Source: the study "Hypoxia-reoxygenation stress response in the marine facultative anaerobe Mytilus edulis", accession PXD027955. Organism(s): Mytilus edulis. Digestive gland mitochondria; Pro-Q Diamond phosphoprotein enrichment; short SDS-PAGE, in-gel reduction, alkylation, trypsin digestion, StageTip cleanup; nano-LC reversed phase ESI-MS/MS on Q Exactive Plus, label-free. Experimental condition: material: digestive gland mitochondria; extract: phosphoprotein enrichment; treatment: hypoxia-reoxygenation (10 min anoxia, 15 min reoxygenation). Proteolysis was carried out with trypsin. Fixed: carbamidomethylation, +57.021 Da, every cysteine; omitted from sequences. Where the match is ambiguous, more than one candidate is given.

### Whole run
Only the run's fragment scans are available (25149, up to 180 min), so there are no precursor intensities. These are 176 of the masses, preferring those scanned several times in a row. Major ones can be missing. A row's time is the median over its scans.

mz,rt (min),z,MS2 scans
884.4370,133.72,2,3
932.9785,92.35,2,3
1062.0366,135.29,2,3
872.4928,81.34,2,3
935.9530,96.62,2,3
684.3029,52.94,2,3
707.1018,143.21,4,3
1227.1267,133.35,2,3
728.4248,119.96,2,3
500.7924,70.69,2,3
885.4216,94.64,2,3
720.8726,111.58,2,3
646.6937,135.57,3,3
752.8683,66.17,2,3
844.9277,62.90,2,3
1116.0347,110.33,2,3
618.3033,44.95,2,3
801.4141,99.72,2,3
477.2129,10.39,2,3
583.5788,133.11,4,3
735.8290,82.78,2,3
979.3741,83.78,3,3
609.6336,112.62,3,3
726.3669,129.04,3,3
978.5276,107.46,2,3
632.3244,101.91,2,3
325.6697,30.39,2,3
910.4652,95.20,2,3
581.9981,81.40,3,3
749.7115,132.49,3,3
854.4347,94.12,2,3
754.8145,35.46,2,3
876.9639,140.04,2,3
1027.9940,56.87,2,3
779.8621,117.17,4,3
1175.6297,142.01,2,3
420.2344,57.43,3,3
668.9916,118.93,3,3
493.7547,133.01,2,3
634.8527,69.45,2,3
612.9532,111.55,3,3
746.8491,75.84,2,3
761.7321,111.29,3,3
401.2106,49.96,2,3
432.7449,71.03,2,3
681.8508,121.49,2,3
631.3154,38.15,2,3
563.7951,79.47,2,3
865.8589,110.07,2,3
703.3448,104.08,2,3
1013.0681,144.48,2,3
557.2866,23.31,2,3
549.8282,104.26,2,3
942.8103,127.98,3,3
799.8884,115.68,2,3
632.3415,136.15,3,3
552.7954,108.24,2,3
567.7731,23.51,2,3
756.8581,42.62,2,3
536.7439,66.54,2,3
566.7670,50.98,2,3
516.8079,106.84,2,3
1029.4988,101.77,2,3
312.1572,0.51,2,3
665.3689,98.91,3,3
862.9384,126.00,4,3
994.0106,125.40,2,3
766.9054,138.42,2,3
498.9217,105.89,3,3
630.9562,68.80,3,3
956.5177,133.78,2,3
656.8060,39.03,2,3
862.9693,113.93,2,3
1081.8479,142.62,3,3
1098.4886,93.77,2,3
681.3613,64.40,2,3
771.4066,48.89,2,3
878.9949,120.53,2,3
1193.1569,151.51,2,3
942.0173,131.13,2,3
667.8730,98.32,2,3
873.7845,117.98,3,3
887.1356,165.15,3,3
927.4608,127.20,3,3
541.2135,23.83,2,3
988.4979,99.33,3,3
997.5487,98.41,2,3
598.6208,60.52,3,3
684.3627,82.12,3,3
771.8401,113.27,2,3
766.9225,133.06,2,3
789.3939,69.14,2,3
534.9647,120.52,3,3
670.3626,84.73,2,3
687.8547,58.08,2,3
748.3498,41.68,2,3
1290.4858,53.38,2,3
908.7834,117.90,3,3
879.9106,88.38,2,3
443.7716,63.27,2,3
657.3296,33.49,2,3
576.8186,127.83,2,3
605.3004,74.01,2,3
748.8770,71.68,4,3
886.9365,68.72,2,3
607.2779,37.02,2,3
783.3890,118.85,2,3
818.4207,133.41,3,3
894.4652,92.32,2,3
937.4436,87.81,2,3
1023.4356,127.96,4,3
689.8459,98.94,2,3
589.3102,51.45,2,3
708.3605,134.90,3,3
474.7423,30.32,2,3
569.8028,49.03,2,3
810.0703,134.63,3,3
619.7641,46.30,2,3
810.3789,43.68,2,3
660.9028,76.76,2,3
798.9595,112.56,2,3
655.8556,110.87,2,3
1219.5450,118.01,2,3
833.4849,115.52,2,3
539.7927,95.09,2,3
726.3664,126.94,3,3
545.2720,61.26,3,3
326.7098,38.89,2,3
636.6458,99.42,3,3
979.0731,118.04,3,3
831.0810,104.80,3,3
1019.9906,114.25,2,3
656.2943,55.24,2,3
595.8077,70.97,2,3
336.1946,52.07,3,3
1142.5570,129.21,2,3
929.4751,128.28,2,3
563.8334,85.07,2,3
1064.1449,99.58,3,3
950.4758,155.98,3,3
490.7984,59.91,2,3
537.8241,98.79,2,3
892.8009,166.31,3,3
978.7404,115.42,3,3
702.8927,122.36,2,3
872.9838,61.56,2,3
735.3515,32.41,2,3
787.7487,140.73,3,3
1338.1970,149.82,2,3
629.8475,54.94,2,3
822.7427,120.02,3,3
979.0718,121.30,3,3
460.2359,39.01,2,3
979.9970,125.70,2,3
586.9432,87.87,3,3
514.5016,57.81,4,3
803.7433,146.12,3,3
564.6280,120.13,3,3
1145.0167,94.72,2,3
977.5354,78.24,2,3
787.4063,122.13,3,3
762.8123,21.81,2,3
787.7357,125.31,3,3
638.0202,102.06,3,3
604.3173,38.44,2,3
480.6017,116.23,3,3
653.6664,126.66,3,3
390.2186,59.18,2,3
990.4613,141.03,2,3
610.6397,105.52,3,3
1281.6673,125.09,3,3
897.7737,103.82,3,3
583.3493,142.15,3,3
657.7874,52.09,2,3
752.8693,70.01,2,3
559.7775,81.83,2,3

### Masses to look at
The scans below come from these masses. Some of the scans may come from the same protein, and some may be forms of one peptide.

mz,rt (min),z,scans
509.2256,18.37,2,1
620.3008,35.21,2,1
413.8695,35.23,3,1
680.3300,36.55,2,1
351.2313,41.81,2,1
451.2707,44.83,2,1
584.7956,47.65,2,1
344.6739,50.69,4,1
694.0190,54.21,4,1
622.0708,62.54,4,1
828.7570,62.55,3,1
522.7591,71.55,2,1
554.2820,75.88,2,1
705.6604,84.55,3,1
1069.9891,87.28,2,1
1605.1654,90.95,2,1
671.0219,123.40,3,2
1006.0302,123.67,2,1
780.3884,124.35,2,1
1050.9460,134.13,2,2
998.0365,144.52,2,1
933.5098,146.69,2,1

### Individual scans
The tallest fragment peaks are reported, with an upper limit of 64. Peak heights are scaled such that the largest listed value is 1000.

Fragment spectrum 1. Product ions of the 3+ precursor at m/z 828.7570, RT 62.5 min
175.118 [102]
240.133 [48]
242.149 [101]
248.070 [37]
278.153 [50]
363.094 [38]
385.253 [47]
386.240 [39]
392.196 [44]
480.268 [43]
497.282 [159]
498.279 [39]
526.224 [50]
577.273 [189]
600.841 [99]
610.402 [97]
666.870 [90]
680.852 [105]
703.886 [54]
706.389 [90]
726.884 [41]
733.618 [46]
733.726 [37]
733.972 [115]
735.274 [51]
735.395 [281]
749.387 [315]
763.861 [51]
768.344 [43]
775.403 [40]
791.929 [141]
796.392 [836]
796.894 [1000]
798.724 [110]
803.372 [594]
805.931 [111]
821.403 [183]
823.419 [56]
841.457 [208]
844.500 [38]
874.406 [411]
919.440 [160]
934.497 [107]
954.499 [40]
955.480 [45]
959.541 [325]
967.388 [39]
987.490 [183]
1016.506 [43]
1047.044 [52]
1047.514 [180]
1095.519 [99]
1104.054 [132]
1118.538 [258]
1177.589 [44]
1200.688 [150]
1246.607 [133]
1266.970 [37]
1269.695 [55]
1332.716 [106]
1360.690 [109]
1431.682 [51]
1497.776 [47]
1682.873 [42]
Matched peaks:
* 278.153 = y2 +MK
* 392.196 = y3 +N
* 577.273 = y5 +GQ
* 803.372 = y7 +PE
* 874.406 = y8 +A
* 987.490 = y9 +L
* 242.149 = b3 +LAG
* 610.402 = b6 +IVR
* 844.500 = b8 +PH
* 959.541 = b9 +D
* 480.268 = b9++
* 1200.688 = b11 +LQ
* 600.841 = b11++
* 1360.690 = b12 +C
* 680.852 = b12++
* 1497.776 = b13 +H
* 749.387 = b13++
* 805.931 = b14++ +L
* 841.457 = b15++ +A
* 954.499 = b17++ +PE
* 1047.044 = b19++ +GQ
* 1104.054 = b20++ +N
* 1177.589 = y21-NH3++
* 1332.716 = a12
* 526.224 = internal PEGQN
Call: LAGIVRPHDLQCHLAPEGQNMK
Reliability: 0.99

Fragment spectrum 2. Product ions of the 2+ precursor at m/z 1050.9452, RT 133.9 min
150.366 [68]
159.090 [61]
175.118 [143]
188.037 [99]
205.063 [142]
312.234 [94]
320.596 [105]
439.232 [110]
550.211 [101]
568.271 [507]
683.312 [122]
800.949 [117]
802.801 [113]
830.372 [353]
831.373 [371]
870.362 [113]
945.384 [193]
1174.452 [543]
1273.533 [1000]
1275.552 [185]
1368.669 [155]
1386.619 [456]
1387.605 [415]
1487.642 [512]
Matched peaks:
* 175.118 = y1 +R
* 439.232 = y3 +TY
* 568.271 = y4 +E
* 683.312 = y5 +D
* 830.372 = y6 +F
* 945.384 = y7 +D
* 1174.452 = y9 +ND
* 1273.533 = y10 +V
* 1386.619 = y11 +I
* 1487.642 = y12 +T
* 205.063 = b2 +GM[+15.9949]
* 831.373 = y6 iso1
Call: GM[+15.9949]FDFTIVNDDFDETYR
Reliability: 0.99

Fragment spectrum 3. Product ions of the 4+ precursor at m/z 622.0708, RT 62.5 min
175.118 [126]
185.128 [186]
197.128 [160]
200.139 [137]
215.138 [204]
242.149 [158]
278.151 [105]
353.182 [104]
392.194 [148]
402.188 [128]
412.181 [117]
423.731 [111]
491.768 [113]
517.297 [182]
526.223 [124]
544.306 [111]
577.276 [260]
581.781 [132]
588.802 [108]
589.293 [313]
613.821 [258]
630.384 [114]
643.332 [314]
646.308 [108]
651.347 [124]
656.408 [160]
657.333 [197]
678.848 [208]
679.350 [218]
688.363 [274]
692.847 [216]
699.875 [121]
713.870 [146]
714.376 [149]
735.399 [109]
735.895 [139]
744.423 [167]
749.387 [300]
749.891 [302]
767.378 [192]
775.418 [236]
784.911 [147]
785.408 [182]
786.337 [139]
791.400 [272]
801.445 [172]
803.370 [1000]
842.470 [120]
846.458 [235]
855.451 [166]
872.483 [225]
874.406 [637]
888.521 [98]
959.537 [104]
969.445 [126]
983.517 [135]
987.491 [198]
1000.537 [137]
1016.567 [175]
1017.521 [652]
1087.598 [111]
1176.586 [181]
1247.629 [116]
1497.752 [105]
Matched peaks:
* 278.151 = y2 +MK
* 392.194 = y3 +N
* 577.276 = y5 +GQ
* 803.370 = y7 +PE
* 402.188 = y7++
* 874.406 = y8 +A
* 987.491 = y9 +L
* 767.378 = y20+++
* 185.128 = b2 +LA
* 242.149 = b3 +G
* 959.537 = b9
* 1497.752 = b13
* 749.387 = b13++
* 786.337 = y7-NH3
* 412.181 = internal PEGQ
* 526.223 = internal PEGQN
* 749.891 = b13++ iso1
Call: LAGIVRPHDLQCHLAPEGQNMK with an M+1 precursor
Reliability: 0.90

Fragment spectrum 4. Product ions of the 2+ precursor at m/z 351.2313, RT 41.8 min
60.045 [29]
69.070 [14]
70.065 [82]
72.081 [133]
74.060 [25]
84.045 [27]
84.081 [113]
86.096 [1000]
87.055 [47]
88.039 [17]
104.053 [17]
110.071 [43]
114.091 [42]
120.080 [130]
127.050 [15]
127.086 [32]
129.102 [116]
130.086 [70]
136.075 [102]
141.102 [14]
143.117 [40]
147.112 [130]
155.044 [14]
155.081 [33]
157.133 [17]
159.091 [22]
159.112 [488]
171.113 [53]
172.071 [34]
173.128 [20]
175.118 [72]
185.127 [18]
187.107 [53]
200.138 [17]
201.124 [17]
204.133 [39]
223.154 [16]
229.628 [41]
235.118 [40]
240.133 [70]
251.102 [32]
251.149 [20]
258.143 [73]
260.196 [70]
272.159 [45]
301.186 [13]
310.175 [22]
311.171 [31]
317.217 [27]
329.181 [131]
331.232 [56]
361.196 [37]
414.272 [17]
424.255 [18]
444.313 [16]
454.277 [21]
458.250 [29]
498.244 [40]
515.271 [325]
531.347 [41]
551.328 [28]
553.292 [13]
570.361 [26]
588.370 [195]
Matched peaks:
* 147.112 = y1 +K
* 260.196 = y2 +I
* 331.232 = y3 +A
* 444.313 = y4 +I
* 531.347 = y5 +S
* 588.370 = y6 +G
* 171.113 = b2 +LG
* 258.143 = b3 +S
* 129.102 = y1-H2O
* 130.086 = y1-NH3
* 570.361 = y6-H2O
* 240.133 = b3-H2O
* 424.255 = b5-H2O
* 143.117 = a2
* 157.133 = internal IA-CO
* 173.128 = internal SI-CO
* 185.127 = internal IA
* 201.124 = internal SI
* 272.159 = internal SIA
* 329.181 = internal GSIA
* 60.045 = immonium S
* 84.081 = immonium K-NH3
* 86.096 = immonium L/I
Call: LGSIAIK
Reliability: 0.99

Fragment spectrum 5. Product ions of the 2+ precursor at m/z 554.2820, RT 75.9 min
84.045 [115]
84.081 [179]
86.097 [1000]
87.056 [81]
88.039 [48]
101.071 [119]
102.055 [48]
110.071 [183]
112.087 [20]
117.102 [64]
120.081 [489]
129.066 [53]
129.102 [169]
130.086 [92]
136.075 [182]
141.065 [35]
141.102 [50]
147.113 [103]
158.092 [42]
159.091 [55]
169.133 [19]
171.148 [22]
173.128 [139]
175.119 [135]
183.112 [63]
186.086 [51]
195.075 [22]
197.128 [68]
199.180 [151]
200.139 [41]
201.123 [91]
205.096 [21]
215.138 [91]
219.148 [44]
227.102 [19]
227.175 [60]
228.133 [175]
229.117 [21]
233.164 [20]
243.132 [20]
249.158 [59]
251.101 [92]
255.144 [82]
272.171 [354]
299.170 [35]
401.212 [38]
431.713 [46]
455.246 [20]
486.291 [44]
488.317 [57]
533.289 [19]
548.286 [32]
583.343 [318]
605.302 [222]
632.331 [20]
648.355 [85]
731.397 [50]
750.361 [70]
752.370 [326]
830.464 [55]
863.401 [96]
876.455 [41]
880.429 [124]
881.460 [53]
Matched peaks:
* 175.119 = y1 +R
* 272.171 = y2 +P
* 401.212 = y3 +E
* 548.286 = y4 +F
* 605.302 = y5 +G
* 752.370 = y6 +F
* 880.429 = y7 +Q
* 129.066 = b2 +GA
* 228.133 = b3 +V
* 158.092 = y1-NH3
* 255.144 = y2-NH3
* 863.401 = y7-NH3
* 431.713 = y7-H2O++
* 101.071 = a2
* 200.139 = a3
* 299.170 = internal AVQ
* 84.045 = immonium E-H2O
* 102.055 = immonium E
* 112.087 = immonium R-NH3
* 120.081 = immonium F
Call: GAVQFGFEPR
Reliability: 0.99

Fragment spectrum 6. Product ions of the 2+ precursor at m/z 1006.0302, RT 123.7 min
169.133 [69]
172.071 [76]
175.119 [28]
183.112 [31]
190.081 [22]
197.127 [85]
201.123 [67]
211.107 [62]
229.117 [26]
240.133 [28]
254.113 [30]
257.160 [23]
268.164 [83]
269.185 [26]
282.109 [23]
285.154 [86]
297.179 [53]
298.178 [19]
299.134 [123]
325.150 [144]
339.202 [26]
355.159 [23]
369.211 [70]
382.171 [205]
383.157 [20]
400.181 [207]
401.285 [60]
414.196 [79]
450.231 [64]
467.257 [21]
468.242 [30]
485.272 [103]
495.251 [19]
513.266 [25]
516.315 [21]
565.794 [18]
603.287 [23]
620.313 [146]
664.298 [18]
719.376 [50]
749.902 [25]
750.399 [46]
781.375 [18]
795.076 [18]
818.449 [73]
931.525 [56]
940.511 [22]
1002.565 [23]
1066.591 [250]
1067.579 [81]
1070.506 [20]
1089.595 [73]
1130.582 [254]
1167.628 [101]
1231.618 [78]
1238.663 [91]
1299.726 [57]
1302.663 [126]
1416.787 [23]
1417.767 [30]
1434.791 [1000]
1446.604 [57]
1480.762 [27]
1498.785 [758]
Matched peaks:
* 175.119 = y1 +R
* 401.285 = y3 +II
* 516.315 = y4 +D
* 1130.582 = y9
* 565.794 = y9++
* 1231.618 = y10 +T
* 1302.663 = y11 +A
* 1498.785 = y13 +PV
* 749.902 = y13++
* 229.117 = b2 +EV
* 400.181 = b4 +NG
* 513.266 = b5 +I
* 1066.591 = y9-CH4SO
* 1167.628 = y10-CH4SO
* 1238.663 = y11-CH4SO
* 1434.791 = y13-CH4SO
* 1480.762 = y13-H2O
* 211.107 = b2-H2O
* 325.150 = b3-H2O
* 382.171 = b4-H2O
* 383.157 = b4-NH3
* 495.251 = b5-H2O
* 201.123 = a2
* 485.272 = a5
* 268.164 = internal GIP
* 285.154 = internal NGI
* 355.159 = internal PEQ
* 369.211 = internal PVAT
* 468.242 = internal PEQL
* 750.399 = y13++ iso1
Call: EVNGIPVATPEQLM[+15.9949]DIIR
Reliability: 0.99

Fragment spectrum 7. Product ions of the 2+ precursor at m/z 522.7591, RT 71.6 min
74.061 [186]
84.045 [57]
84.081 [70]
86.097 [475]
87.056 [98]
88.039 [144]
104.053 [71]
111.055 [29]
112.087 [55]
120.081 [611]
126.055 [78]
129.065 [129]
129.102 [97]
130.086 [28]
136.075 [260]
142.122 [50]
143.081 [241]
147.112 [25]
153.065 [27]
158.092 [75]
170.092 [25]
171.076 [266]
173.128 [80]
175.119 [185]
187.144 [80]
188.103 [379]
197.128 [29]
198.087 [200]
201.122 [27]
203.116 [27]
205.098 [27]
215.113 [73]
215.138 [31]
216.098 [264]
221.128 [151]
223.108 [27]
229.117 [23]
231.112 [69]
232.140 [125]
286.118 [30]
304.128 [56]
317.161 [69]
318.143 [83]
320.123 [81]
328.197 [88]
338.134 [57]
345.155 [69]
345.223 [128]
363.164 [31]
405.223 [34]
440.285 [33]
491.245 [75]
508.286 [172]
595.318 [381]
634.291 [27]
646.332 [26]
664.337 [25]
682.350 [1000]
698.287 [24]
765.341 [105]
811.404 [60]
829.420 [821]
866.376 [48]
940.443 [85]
Matched peaks:
* 175.119 = y1 +R
* 595.318 = y4 +KYE
* 682.350 = y5 +S
* 829.420 = y6 +F
* 216.098 = b2 +NT
* 363.164 = b3 +F
* 158.092 = y1-NH3
* 664.337 = y5-H2O
* 811.404 = y6-H2O
* 198.087 = b2-H2O
* 345.155 = b3-H2O
* 87.056 = a1
* 188.103 = a2
* 74.061 = immonium T
* 84.045 = immonium E-H2O
* 84.081 = immonium K-NH3
* 112.087 = immonium R-NH3
* 120.081 = immonium F
* 136.075 = immonium Y
Call: NTFSKYER
Reliability: 0.90

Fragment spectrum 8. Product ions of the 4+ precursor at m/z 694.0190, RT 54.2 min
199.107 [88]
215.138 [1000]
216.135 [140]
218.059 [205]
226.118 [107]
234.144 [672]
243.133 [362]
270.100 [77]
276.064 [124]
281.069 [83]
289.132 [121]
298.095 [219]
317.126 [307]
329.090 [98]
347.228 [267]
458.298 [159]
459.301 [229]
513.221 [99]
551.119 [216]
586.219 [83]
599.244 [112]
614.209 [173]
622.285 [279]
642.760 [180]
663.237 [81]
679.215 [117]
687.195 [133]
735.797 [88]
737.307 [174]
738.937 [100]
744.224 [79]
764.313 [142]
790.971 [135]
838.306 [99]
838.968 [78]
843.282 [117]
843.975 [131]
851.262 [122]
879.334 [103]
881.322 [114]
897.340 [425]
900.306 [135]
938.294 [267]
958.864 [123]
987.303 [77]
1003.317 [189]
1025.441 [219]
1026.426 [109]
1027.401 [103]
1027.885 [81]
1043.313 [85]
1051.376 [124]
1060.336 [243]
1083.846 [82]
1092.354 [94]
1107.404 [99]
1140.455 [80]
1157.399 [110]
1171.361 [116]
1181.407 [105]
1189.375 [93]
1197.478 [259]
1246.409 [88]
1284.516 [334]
Matched peaks:
* 234.144 = y2 +SK
* 347.228 = y3 +I
* 622.285 = y5 +CD
* 737.307 = y6 +D
* 897.340 = y7 +C
* 1025.441 = y8 +K
* 513.221 = y8++
* 1140.455 = y9 +D
* 1197.478 = y10 +G
* 599.244 = y10++
* 1284.516 = y11 +S
* 642.760 = y11++
* 735.797 = y12++ +W
* 764.313 = y13++ +G
* 958.864 = y16++ +CND
* 1027.401 = y17++ +H
* 1107.404 = y18++ +C
* 843.975 = y21+++ +CGV
* 243.133 = b2 +LE
* 216.135 = y2-H2O
* 879.334 = y7-H2O
* 614.209 = b10-H2O++
* 215.138 = a2
* 218.059 = internal CG
* 270.100 = internal CH-CO
* 276.064 = internal CD
* 289.132 = internal KC
* 298.095 = internal CH
* 317.126 = internal CGV
* 551.119 = internal CDCD
Call: LECGVCHCNDGWSGDKCDCDISK with an M+1 precursor
Reliability: 0.95

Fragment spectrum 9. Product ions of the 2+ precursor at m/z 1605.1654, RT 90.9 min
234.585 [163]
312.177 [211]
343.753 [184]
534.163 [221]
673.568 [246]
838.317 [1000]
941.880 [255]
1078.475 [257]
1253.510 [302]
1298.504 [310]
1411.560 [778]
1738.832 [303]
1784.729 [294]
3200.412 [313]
Matched peaks:
* 838.317 = y7
* 1298.504 = y11
* 1411.560 = y12 +I
* 1784.729 = y15-NH3
* 1078.475 = y19-H2O++
Call: TQEETCGQTTDGVNYIICSNVGECQCGK with an M+1 precursor
Reliability: 0.45
Alternatives: TQEETCGQTTDGVN[+0.9840]YIICSNVGECQCGK, 0.10
The extra dalton could be deamidation or an isotope peak.

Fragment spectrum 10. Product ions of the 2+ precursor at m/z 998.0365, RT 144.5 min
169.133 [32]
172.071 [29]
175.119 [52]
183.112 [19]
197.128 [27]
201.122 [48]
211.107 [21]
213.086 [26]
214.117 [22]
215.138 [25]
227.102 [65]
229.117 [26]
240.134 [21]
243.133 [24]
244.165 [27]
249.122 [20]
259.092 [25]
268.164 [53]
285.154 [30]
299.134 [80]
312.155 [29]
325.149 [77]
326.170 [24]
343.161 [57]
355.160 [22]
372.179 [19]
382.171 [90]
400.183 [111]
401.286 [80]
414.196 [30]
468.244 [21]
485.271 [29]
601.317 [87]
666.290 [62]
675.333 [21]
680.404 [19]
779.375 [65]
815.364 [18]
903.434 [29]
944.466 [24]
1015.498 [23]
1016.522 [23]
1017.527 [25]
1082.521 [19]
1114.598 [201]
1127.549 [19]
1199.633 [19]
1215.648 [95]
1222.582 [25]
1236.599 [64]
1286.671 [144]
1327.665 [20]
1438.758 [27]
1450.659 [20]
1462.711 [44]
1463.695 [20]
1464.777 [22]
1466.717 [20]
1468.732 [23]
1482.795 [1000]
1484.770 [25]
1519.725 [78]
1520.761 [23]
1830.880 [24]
Compared with scan 6, this peptide measures about 15.99 Da lighter. The peaks in common include scan 6's b2, b4, y1 and y3. Moved by the same mass: that scan's y9 to 1114.598, y10 to 1215.648, y11 to 1286.671, y13 to 1482.795.
Matched peaks:
* 175.119 = y1 +R
* 401.286 = y3 +II
* 1017.527 = y8
* 1114.598 = y9 +P
* 1215.648 = y10 +T
* 1286.671 = y11 +A
* 1482.795 = y13 +PV
* 229.117 = b2 +EV
* 343.161 = b3 +N
* 400.183 = b4 +G
* 1464.777 = y13-H2O
* 211.107 = b2-H2O
* 325.149 = b3-H2O
* 382.171 = b4-H2O
* 1462.711 = b14-NH3
* 201.122 = a2
* 169.133 = internal PV-CO
* 172.071 = internal NG
* 197.128 = internal PV
* 214.117 = internal VN
* 227.102 = internal PE
* 268.164 = internal GIP
* 285.154 = internal NGI
* 355.160 = internal PEQ
* 468.244 = internal PEQL
Call: EVNGIPVATPEQLMDIIR
Reliability: 0.99

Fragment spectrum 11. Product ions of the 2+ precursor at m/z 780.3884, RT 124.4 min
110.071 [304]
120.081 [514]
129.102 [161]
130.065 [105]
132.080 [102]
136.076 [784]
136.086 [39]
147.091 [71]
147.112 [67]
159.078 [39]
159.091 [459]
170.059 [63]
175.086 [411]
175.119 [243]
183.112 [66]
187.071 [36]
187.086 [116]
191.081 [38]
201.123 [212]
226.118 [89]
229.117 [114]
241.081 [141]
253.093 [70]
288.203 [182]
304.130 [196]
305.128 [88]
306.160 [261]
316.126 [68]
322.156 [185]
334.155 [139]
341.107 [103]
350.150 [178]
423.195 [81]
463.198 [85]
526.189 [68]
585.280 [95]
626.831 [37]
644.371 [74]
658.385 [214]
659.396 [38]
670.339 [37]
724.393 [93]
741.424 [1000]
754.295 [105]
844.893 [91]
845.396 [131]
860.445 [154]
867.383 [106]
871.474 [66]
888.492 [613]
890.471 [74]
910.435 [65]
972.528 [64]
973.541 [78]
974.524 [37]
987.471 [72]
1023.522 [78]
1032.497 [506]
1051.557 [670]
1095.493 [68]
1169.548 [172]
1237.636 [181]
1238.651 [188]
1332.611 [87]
Matched peaks:
* 175.119 = y1 +R
* 288.203 = y2 +L
* 644.371 = y6
* 741.424 = y7 +P
* 888.492 = y8 +F
* 1051.557 = y9 +Y
* 1237.636 = y10 +W
* 159.078 = b2 +GT
* 724.393 = y7-NH3
* 871.474 = y8-NH3
* 304.130 = b3-H2O
* 322.156 = internal YW-CO
* 350.150 = internal YW
* 120.081 = immonium F
* 136.076 = immonium Y
* 159.091 = immonium W
Call: GTYWYFPGVAELR with an M+1 precursor
Reliability: 0.99

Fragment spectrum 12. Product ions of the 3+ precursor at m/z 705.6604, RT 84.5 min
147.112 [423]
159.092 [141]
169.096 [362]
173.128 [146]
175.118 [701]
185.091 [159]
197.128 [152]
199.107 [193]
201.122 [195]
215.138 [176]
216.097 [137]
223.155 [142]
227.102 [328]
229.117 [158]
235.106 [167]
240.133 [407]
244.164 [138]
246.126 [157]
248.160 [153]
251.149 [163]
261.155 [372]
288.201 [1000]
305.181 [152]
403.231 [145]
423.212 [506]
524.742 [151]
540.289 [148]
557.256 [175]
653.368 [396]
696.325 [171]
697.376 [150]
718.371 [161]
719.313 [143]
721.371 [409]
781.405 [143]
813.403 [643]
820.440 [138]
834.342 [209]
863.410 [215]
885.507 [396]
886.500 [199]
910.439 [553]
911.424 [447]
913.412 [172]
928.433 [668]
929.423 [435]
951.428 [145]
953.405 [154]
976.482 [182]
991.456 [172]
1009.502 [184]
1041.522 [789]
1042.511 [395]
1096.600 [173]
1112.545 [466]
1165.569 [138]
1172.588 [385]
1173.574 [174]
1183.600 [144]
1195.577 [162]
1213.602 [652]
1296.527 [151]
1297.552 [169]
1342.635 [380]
Matched peaks:
* 175.118 = y1 +R
* 288.201 = y2 +L
* 403.231 = y3 +D
* 540.289 = y4 +H
* 653.368 = y5 +L
* 813.403 = y6 +C
* 928.433 = y7 +D
* 1041.522 = y8 +L
* 1112.545 = y9 +A
* 1213.602 = y10 +T
* 1342.635 = y11 +E
* 169.096 = b2 +PA
* 240.133 = b3 +A
* 557.256 = b6 +TTD
* 1195.577 = y10-H2O
* 929.423 = y16-H2O++
* 201.122 = internal LD-CO
* 223.155 = internal LH-CO
* 229.117 = internal LD
* 251.149 = internal LH
Call: PAATTDSQ[+0.9840]ETALDCLHDLR
Reliability: 0.50
Alternatives: PAATTDSQETALDCLHDLR with an M+1 precursor, 0.35
The extra dalton could be deamidation or an isotope peak.

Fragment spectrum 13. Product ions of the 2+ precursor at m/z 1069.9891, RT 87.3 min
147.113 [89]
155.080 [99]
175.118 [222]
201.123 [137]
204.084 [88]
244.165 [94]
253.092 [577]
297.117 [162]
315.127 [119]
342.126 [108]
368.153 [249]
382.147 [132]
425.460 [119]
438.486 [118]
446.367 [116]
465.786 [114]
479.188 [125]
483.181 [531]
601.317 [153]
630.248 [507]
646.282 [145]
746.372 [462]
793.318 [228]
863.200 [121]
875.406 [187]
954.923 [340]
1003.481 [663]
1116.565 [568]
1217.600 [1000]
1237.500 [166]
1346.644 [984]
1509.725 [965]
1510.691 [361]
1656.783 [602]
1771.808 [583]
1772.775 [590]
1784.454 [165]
Matched peaks: no ion series assigned
Call: unknown

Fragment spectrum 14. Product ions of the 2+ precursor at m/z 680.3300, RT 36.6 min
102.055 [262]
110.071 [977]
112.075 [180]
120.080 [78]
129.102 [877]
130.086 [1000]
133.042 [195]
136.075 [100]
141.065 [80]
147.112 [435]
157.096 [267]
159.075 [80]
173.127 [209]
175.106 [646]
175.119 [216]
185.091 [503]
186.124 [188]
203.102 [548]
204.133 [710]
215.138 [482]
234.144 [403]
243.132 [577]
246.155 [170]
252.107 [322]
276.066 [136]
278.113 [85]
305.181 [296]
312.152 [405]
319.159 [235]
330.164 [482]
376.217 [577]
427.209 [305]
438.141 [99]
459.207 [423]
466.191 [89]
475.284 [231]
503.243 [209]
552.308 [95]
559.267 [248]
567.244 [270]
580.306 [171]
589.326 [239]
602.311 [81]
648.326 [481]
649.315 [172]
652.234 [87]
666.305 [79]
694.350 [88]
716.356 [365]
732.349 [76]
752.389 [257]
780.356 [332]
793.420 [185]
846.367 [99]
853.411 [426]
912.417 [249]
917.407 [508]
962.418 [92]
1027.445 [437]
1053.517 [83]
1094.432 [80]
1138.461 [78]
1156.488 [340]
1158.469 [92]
Matched peaks:
* 147.112 = y1 +K
* 204.133 = y2 +G
* 319.159 = y3 +D
* 466.191 = y4 +M[+15.9949]
* 567.244 = y5 +T
* 666.305 = y6 +V
* 780.356 = y7 +N
* 917.407 = y8 +H
* 459.207 = y8++
* 559.267 = y10++ +SI
* 243.132 = b2 +LE
* 330.164 = b3 +S
* 580.306 = b5 +IH
* 694.350 = b6 +N
* 793.420 = b7 +V
* 129.102 = y1-H2O
* 130.086 = y1-NH3
* 186.124 = y2-H2O
* 503.243 = y5-CH4SO
* 602.311 = y6-CH4SO
* 716.356 = y7-CH4SO
* 853.411 = y8-CH4SO
* 427.209 = y8-CH4SO++
* 312.152 = b3-H2O
* 215.138 = a2
* 552.308 = a5
* 648.326 = prec-CH4SO++
* 252.107 = internal HN
* 102.055 = immonium E
* 110.071 = immonium H
Call: LESIHNVTM[+15.9949]DGK
Reliability: 0.99
Another precursor seems to contribute: TTEDCYNVAASK [z=2] - b2 203.102, y2 234.144, y3 305.181, y4 376.217, y5 475.284, y6 589.326, y7 752.389, y8 912.417, y9 1027.445, y10 1156.488

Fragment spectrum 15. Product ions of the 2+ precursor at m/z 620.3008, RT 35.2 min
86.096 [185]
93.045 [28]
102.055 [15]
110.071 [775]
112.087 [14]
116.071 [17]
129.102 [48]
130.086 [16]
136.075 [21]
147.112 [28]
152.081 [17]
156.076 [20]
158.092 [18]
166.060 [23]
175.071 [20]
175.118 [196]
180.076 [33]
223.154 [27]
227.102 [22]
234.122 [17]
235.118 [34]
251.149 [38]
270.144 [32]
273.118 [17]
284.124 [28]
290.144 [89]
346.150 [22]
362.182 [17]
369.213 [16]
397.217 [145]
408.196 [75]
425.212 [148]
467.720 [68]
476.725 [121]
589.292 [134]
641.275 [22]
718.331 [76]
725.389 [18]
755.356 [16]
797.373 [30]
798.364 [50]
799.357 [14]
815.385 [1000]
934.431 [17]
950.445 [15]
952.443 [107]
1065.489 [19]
Matched peaks:
* 175.118 = y1 +R
* 290.144 = y2 +D
* 589.292 = y5 +GLE
* 718.331 = y6 +E
* 815.385 = y7 +P
* 408.196 = y7++
* 952.443 = y8 +H
* 476.725 = y8++
* 175.071 = b2 +SS
* 425.212 = b4 +IH
* 950.445 = b9
* 158.092 = y1-NH3
* 273.118 = y2-NH3
* 797.373 = y7-H2O
* 798.364 = y7-NH3
* 934.431 = y8-H2O
* 467.720 = y8-H2O++
* 270.144 = b3-H2O
* 397.217 = a4
* 223.154 = internal IH-CO
* 227.102 = internal PE
* 235.118 = internal HP
* 251.149 = internal IH
* 284.124 = internal PEG
* 641.275 = internal PEGLED
* 86.096 = immonium L/I
* 102.055 = immonium E
* 110.071 = immonium H
* 112.087 = immonium R-NH3
Call: SSIHPEGLEDR
Reliability: 0.99

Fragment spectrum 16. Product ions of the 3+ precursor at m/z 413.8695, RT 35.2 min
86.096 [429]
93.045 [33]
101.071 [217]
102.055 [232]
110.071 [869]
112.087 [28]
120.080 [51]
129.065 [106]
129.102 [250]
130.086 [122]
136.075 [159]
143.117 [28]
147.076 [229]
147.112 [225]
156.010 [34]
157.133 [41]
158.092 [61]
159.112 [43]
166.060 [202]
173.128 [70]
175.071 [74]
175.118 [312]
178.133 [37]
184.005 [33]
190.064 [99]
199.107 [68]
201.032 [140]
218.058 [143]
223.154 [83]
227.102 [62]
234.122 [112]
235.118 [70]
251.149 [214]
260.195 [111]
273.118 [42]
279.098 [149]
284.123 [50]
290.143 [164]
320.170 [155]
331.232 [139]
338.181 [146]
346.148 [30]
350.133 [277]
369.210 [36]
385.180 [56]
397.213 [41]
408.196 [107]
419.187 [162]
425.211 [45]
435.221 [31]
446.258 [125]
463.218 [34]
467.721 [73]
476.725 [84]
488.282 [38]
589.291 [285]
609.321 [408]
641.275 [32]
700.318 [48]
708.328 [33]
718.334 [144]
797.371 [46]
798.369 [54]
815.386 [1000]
Same neutral mass as scan 15, in a different charge state and at about the same time. The peaks in common include that scan's b4, y1, y2, y5, y6, y7, y7++ and y8++.
Matched peaks:
* 175.118 = y1 +R
* 290.143 = y2 +D
* 419.187 = y3 +E
* 589.291 = y5 +GL
* 718.334 = y6 +E
* 815.386 = y7 +P
* 408.196 = y7++
* 476.725 = y8++ +H
* 175.071 = b2 +SS
* 425.211 = b4 +IH
* 708.328 = b7 +PEG
* 158.092 = y1-NH3
* 273.118 = y2-NH3
* 700.318 = y6-H2O
* 797.371 = y7-H2O
* 467.721 = y8-H2O++
* 147.076 = a2
* 199.107 = internal PE-CO
* 223.154 = internal IH-CO
* 227.102 = internal PE
* 235.118 = internal HP
* 251.149 = internal IH
* 284.123 = internal PEG
* 320.170 = internal SIH-H2O
* 338.181 = internal SIH
* 641.275 = internal PEGLED
* 86.096 = immonium L/I
* 102.055 = immonium E
* 110.071 = immonium H
* 112.087 = immonium R-NH3
Call: SSIHPEGLEDR
Reliability: 0.99

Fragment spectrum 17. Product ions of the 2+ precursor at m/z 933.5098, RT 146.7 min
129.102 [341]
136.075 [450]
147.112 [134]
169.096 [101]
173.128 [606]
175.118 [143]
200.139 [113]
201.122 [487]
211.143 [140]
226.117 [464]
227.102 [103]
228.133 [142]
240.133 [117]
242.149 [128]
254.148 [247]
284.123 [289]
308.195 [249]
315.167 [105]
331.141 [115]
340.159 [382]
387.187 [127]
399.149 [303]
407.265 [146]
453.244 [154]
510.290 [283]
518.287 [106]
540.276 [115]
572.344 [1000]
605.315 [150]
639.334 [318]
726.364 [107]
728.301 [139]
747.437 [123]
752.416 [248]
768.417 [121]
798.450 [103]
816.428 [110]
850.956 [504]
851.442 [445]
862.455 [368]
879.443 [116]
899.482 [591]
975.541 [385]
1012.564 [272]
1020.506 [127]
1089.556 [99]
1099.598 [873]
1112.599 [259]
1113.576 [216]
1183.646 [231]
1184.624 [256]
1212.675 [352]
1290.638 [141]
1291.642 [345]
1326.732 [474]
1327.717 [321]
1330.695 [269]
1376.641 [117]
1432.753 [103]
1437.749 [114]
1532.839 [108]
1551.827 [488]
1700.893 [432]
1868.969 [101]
Matched peaks:
* 147.112 = y1 +K
* 510.290 = y4 +SYL
* 639.334 = y5 +E
* 752.416 = y6 +I
* 899.482 = y7 +F
* 1012.564 = y8 +L
* 1099.598 = y9 +S
* 1212.675 = y10 +L
* 1326.732 = y11 +N
* 1551.827 = y13 +PQ
* 201.122 = b2 +SI
* 315.167 = b3 +N
* 540.276 = b5 +PQ
* 129.102 = y1-H2O
* 1437.749 = y12-NH3
* 173.128 = a2
* 340.159 = internal NPQ
* 453.244 = internal INPQ
* 136.075 = immonium Y
Call: SINPQNLSLFIESYLK
Reliability: 0.90

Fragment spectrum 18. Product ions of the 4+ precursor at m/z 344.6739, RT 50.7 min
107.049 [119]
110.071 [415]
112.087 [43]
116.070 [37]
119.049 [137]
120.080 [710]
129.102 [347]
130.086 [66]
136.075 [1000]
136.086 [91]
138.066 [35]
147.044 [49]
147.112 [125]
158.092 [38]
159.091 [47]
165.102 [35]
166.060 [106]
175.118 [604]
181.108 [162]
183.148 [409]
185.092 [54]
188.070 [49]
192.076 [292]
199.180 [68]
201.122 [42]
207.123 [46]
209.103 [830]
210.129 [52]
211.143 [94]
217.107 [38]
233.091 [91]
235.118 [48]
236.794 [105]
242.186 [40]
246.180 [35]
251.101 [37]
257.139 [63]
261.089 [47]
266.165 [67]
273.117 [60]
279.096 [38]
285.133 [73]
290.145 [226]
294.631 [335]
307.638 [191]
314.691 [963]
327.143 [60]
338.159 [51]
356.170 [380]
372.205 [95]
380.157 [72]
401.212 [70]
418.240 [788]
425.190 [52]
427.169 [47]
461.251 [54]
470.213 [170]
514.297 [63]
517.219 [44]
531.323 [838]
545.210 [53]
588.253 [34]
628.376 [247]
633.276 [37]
Matched peaks:
* 175.118 = y1 +R
* 290.145 = y2 +D
* 418.240 = y3 +K
* 531.323 = y4 +L
* 266.165 = y4++
* 628.376 = y5 +P
* 314.691 = y5++
* 210.129 = y5+++
* 372.205 = y6++ +D
* 209.103 = b2 +AH
* 356.170 = b3 +F
* 470.213 = b4 +N
* 633.276 = b5 +Y
* 158.092 = y1-NH3
* 273.117 = y2-NH3
* 401.212 = y3-NH3
* 514.297 = y4-NH3
* 338.159 = b3-H2O
* 181.108 = a2
* 183.148 = internal PL-CO
* 211.143 = internal PL
* 242.186 = internal LK
* 251.101 = internal YD-CO
* 257.139 = internal HF-CO
* 279.096 = internal YD
* 285.133 = internal HF
* 110.071 = immonium H
* 112.087 = immonium R-NH3
* 120.080 = immonium F
* 136.075 = immonium Y
Call: AHFNYDPLKDR
Reliability: 0.99

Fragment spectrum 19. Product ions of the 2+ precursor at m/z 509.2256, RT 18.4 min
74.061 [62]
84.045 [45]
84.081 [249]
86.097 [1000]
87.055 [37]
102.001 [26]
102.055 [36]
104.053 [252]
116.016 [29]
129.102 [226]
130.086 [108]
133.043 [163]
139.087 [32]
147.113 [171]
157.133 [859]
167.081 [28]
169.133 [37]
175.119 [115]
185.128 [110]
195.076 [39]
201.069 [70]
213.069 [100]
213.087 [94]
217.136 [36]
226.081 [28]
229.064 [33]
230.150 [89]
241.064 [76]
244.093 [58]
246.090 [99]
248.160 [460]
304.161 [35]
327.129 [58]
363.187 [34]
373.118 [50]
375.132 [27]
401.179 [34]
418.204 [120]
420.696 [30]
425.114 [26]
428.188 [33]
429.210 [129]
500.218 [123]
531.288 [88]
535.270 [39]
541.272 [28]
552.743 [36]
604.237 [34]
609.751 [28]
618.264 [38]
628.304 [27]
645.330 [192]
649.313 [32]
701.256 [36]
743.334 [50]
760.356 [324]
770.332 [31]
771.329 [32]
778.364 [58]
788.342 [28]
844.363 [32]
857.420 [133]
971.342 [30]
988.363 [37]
Matched peaks:
* 175.119 = y1 +R
* 304.161 = y2 +E
* 418.204 = y3 +N
* 531.288 = y4 +I
* 645.330 = y5 +N
* 760.356 = y6 +D
* 429.210 = y7++ +P
* 373.118 = b3 +CPD
* 401.179 = y3-NH3
* 628.304 = y5-NH3
* 743.334 = y6-NH3
* 420.696 = y7-NH3++
* 133.043 = a1
* 500.218 = prec-H2O++
* 327.129 = internal PDN
* 84.045 = immonium E-H2O
* 86.097 = immonium L/I
* 87.055 = immonium N
* 102.055 = immonium E
Call: CPDNINER
Reliability: 0.99

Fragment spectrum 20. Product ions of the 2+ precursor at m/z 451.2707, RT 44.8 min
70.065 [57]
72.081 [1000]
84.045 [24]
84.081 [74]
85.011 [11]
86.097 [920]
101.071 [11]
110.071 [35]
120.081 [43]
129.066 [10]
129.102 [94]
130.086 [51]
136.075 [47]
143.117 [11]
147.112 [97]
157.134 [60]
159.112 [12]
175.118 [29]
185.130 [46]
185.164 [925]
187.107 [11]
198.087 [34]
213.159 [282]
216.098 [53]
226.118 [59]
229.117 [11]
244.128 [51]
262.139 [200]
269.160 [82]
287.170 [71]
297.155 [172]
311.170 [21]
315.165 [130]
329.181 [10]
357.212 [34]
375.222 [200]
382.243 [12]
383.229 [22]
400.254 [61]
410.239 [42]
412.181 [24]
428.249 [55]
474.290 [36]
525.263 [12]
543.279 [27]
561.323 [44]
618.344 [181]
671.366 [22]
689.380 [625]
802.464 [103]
Matched peaks:
* 147.112 = y1 +K
* 262.139 = y2 +D
* 375.222 = y3 +I
* 474.290 = y4 +V
* 561.323 = y5 +S
* 618.344 = y6 +G
* 689.380 = y7 +A
* 802.464 = y8 +L
* 213.159 = b2 +VL
* 428.249 = b5 +AGS
* 129.102 = y1-H2O
* 130.086 = y1-NH3
* 244.128 = y2-H2O
* 357.212 = y3-H2O
* 671.366 = y7-H2O
* 410.239 = b5-H2O
* 185.164 = a2
* 400.254 = a5
* 101.071 = internal AG-CO
* 129.066 = internal AG
* 157.134 = internal LA-CO
* 159.112 = internal SV-CO
* 185.130 = internal LA
* 187.107 = internal SV
* 198.087 = internal AGS-H2O
* 216.098 = internal AGS
* 229.117 = internal ID
* 315.165 = internal AGSV
* 329.181 = internal LAGS
* 72.081 = immonium V
* 84.081 = immonium K-NH3
* 86.097 = immonium L/I
Call: VLAGSVIDK
Reliability: 0.99

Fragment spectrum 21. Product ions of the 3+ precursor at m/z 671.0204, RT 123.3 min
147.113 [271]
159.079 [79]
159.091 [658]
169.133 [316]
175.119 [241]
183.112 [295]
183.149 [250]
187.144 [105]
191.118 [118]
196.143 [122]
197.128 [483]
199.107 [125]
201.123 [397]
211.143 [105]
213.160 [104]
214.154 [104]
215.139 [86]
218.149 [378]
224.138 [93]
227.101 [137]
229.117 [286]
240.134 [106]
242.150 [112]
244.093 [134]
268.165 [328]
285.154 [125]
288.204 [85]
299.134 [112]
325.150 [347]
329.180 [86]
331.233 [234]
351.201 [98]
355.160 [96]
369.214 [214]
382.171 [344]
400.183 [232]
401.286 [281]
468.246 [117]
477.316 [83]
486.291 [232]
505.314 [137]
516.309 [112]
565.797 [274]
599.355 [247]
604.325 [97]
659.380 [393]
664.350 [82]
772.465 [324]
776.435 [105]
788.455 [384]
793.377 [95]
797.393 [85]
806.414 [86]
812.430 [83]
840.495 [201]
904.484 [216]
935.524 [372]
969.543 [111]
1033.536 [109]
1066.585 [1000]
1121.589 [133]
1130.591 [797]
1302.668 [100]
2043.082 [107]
The same neutral mass as scan 6, in a different charge state and at about the same time. Shared peaks include scan 6's b2, b4, y1, y3, y4, y9, y9++ and y11.
Matched peaks:
* 175.119 = y1 +R
* 288.204 = y2 +I
* 401.286 = y3 +I
* 516.309 = y4 +D
* 776.435 = y6 +LM[+15.9949]
* 904.484 = y7 +Q
* 1033.536 = y8 +E
* 1130.591 = y9 +P
* 565.797 = y9++
* 1302.668 = y11 +AT
* 229.117 = b2 +EV
* 400.183 = b4 +NG
* 599.355 = y5-CH4SO
* 840.495 = y7-CH4SO
* 1066.585 = y9-CH4SO
* 325.150 = b3-H2O
* 382.171 = b4-H2O
* 201.123 = a2
* 268.165 = internal GIP
* 285.154 = internal NGI
* 355.160 = internal PEQ
* 369.214 = internal PVAT
* 468.246 = internal PEQL
Call: EVNGIPVATPEQLM[+15.9949]DIIR
Reliability: 0.99

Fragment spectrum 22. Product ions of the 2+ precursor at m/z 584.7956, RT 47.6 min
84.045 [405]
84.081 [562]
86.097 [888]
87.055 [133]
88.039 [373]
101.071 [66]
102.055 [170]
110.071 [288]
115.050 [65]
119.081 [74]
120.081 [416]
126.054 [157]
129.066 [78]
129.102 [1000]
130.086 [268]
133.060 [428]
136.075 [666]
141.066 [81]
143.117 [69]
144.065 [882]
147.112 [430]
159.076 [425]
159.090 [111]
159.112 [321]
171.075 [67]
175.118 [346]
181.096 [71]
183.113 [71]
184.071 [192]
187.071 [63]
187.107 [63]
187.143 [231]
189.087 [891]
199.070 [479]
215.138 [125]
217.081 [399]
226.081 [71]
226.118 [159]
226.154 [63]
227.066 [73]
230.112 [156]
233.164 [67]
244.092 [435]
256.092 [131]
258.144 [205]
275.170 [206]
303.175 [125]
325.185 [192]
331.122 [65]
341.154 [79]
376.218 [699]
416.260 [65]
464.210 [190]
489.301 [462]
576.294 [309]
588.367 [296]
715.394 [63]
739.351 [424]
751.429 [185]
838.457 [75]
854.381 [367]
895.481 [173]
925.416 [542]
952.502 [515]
Matched peaks:
* 147.112 = y1 +K
* 275.170 = y2 +Q
* 376.218 = y3 +T
* 489.301 = y4 +I
* 588.367 = y5 +V
* 751.429 = y6 +Y
* 838.457 = y7 +S
* 895.481 = y8 +G
* 952.502 = y9 +G
* 217.081 = b2 +DT
* 331.122 = b4 +GG
* 129.102 = y1-H2O
* 130.086 = y1-NH3
* 258.144 = y2-NH3
* 199.070 = b2-H2O
* 256.092 = b3-H2O
* 88.039 = a1
* 189.087 = a2
* 87.055 = internal GG-CO
* 115.050 = internal GG
* 141.066 = internal TG-H2O
* 159.076 = internal TG
* 187.143 = internal IT-CO
* 215.138 = internal IT
* 230.112 = internal TQ
* 84.045 = immonium Q-NH3
* 84.081 = immonium K-NH3
* 86.097 = immonium L/I
* 101.071 = immonium Q
* 136.075 = immonium Y
Call: DTGGSYVITQK
Reliability: 0.99
Another precursor seems to contribute: DQADYCIQR [z=2] - y1 175.118, b2 244.092, y2 303.175, y3 416.260, y5 739.351, y6 854.381, y7 925.416

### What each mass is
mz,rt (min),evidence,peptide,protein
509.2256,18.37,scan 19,CPDNINER,Integrin beta (A0A8S3UF43)
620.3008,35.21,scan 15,SSIHPEGLEDR,Integrin beta (A0A8S3UF43)
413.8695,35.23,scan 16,SSIHPEGLEDR,Integrin beta (A0A8S3UF43)
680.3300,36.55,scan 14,LESIHNVTM[+15.9949]DGK,"MAGUK p55 subfamily member 6,MAGUK p55 subfamily member 2 (A0A8S3QQ05)"
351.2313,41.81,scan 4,LGSIAIK,acetyl-CoA C-acetyltransferase (A0A8S3RLH2)
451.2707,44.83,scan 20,VLAGSVIDK,"MAGUK p55 subfamily member 6,MAGUK p55 subfamily member 2 (A0A8S3QQ05)"
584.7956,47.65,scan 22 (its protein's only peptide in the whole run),DTGGSYVITQK,Dyp-type peroxidase C-terminal domain-containing protein (A0A8S3T675) (rests on one peptide)
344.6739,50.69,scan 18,AHFNYDPLKDR,"MAGUK p55 subfamily member 6,MAGUK p55 subfamily member 2 (A0A8S3QQ05)"
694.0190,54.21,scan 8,LECGVCHCNDGWSGDKCDCDISK with an M+1 precursor,Integrin beta (A0A8S3UF43)
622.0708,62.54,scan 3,LAGIVRPHDLQCHLAPEGQNMK with an M+1 precursor,Integrin beta (A0A8S3UF43)
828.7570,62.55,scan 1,LAGIVRPHDLQCHLAPEGQNMK,Integrin beta (A0A8S3UF43)
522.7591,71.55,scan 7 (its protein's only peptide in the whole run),NTFSKYER,G-protein coupled receptors family 1 profile domain-containing protein (A0A8S3U303) (rests on one peptide)
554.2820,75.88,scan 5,GAVQFGFEPR,Uncharacterized protein (A0A8S3Q6Q1)
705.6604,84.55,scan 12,PAATTDSQ[+0.9840]ETALDCLHDLR (uncertain),"MAGUK p55 subfamily member 6,MAGUK p55 subfamily member 2 (A0A8S3QQ05)"
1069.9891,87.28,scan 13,not assigned,-
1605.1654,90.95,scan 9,TQEETCGQTTDGVNYIICSNVGECQCGK with an M+1 precursor (only a guess),"Integrin beta (A0A8S3UF43), if the peptide is right"
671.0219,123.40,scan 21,EVNGIPVATPEQLM[+15.9949]DIIR,"MAGUK p55 subfamily member 6,MAGUK p55 subfamily member 2 (A0A8S3QQ05)"
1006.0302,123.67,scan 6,EVNGIPVATPEQLM[+15.9949]DIIR,"MAGUK p55 subfamily member 6,MAGUK p55 subfamily member 2 (A0A8S3QQ05)"
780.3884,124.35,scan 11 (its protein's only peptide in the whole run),GTYWYFPGVAELR with an M+1 precursor,Dyp-type peroxidase C-terminal domain-containing protein (A0A8S3T675) (rests on one peptide)
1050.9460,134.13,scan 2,GM[+15.9949]FDFTIVNDDFDETYR,"MAGUK p55 subfamily member 6,MAGUK p55 subfamily member 2 (A0A8S3QQ05)"
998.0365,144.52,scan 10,EVNGIPVATPEQLMDIIR,"MAGUK p55 subfamily member 6,MAGUK p55 subfamily member 2 (A0A8S3QQ05)"
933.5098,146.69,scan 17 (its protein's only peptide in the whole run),SINPQNLSLFIESYLK,"Protein NDRG3,Protein NDRG2,Protein NDRG1,Protein NDRG1-B,Protein NDRG4,Protein NDRG1-A (A0A8S3Q9Q0) (rests on one peptide)"

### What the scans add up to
- Scans 1, 3, 8, 15, 16 and 19: 4 peptides of Integrin beta (MEDL_52080, A0A8S3UF43). These scans cover residues 18-39, 169-176, 180-190 and 222-244 of its 543 residues. Scan 9 may belong here too.
- Scans 2, 6, 10, 12, 14, 18, 20 and 21: 6 peptides of MAGUK p55 subfamily member 6,MAGUK p55 subfamily member 2 (MEDL_13447, A0A8S3QQ05). These scans cover residues 2-20, 174-182, 194-211, 238-248, 438-449 and 531-547 of its 569 residues.
- Scans 11 and 22: 2 peptides of Dyp-type peroxidase C-terminal domain-containing protein (MEDL_40324, A0A8S3T675). These scans cover residues 248-258 and 370-382 of its 385 residues.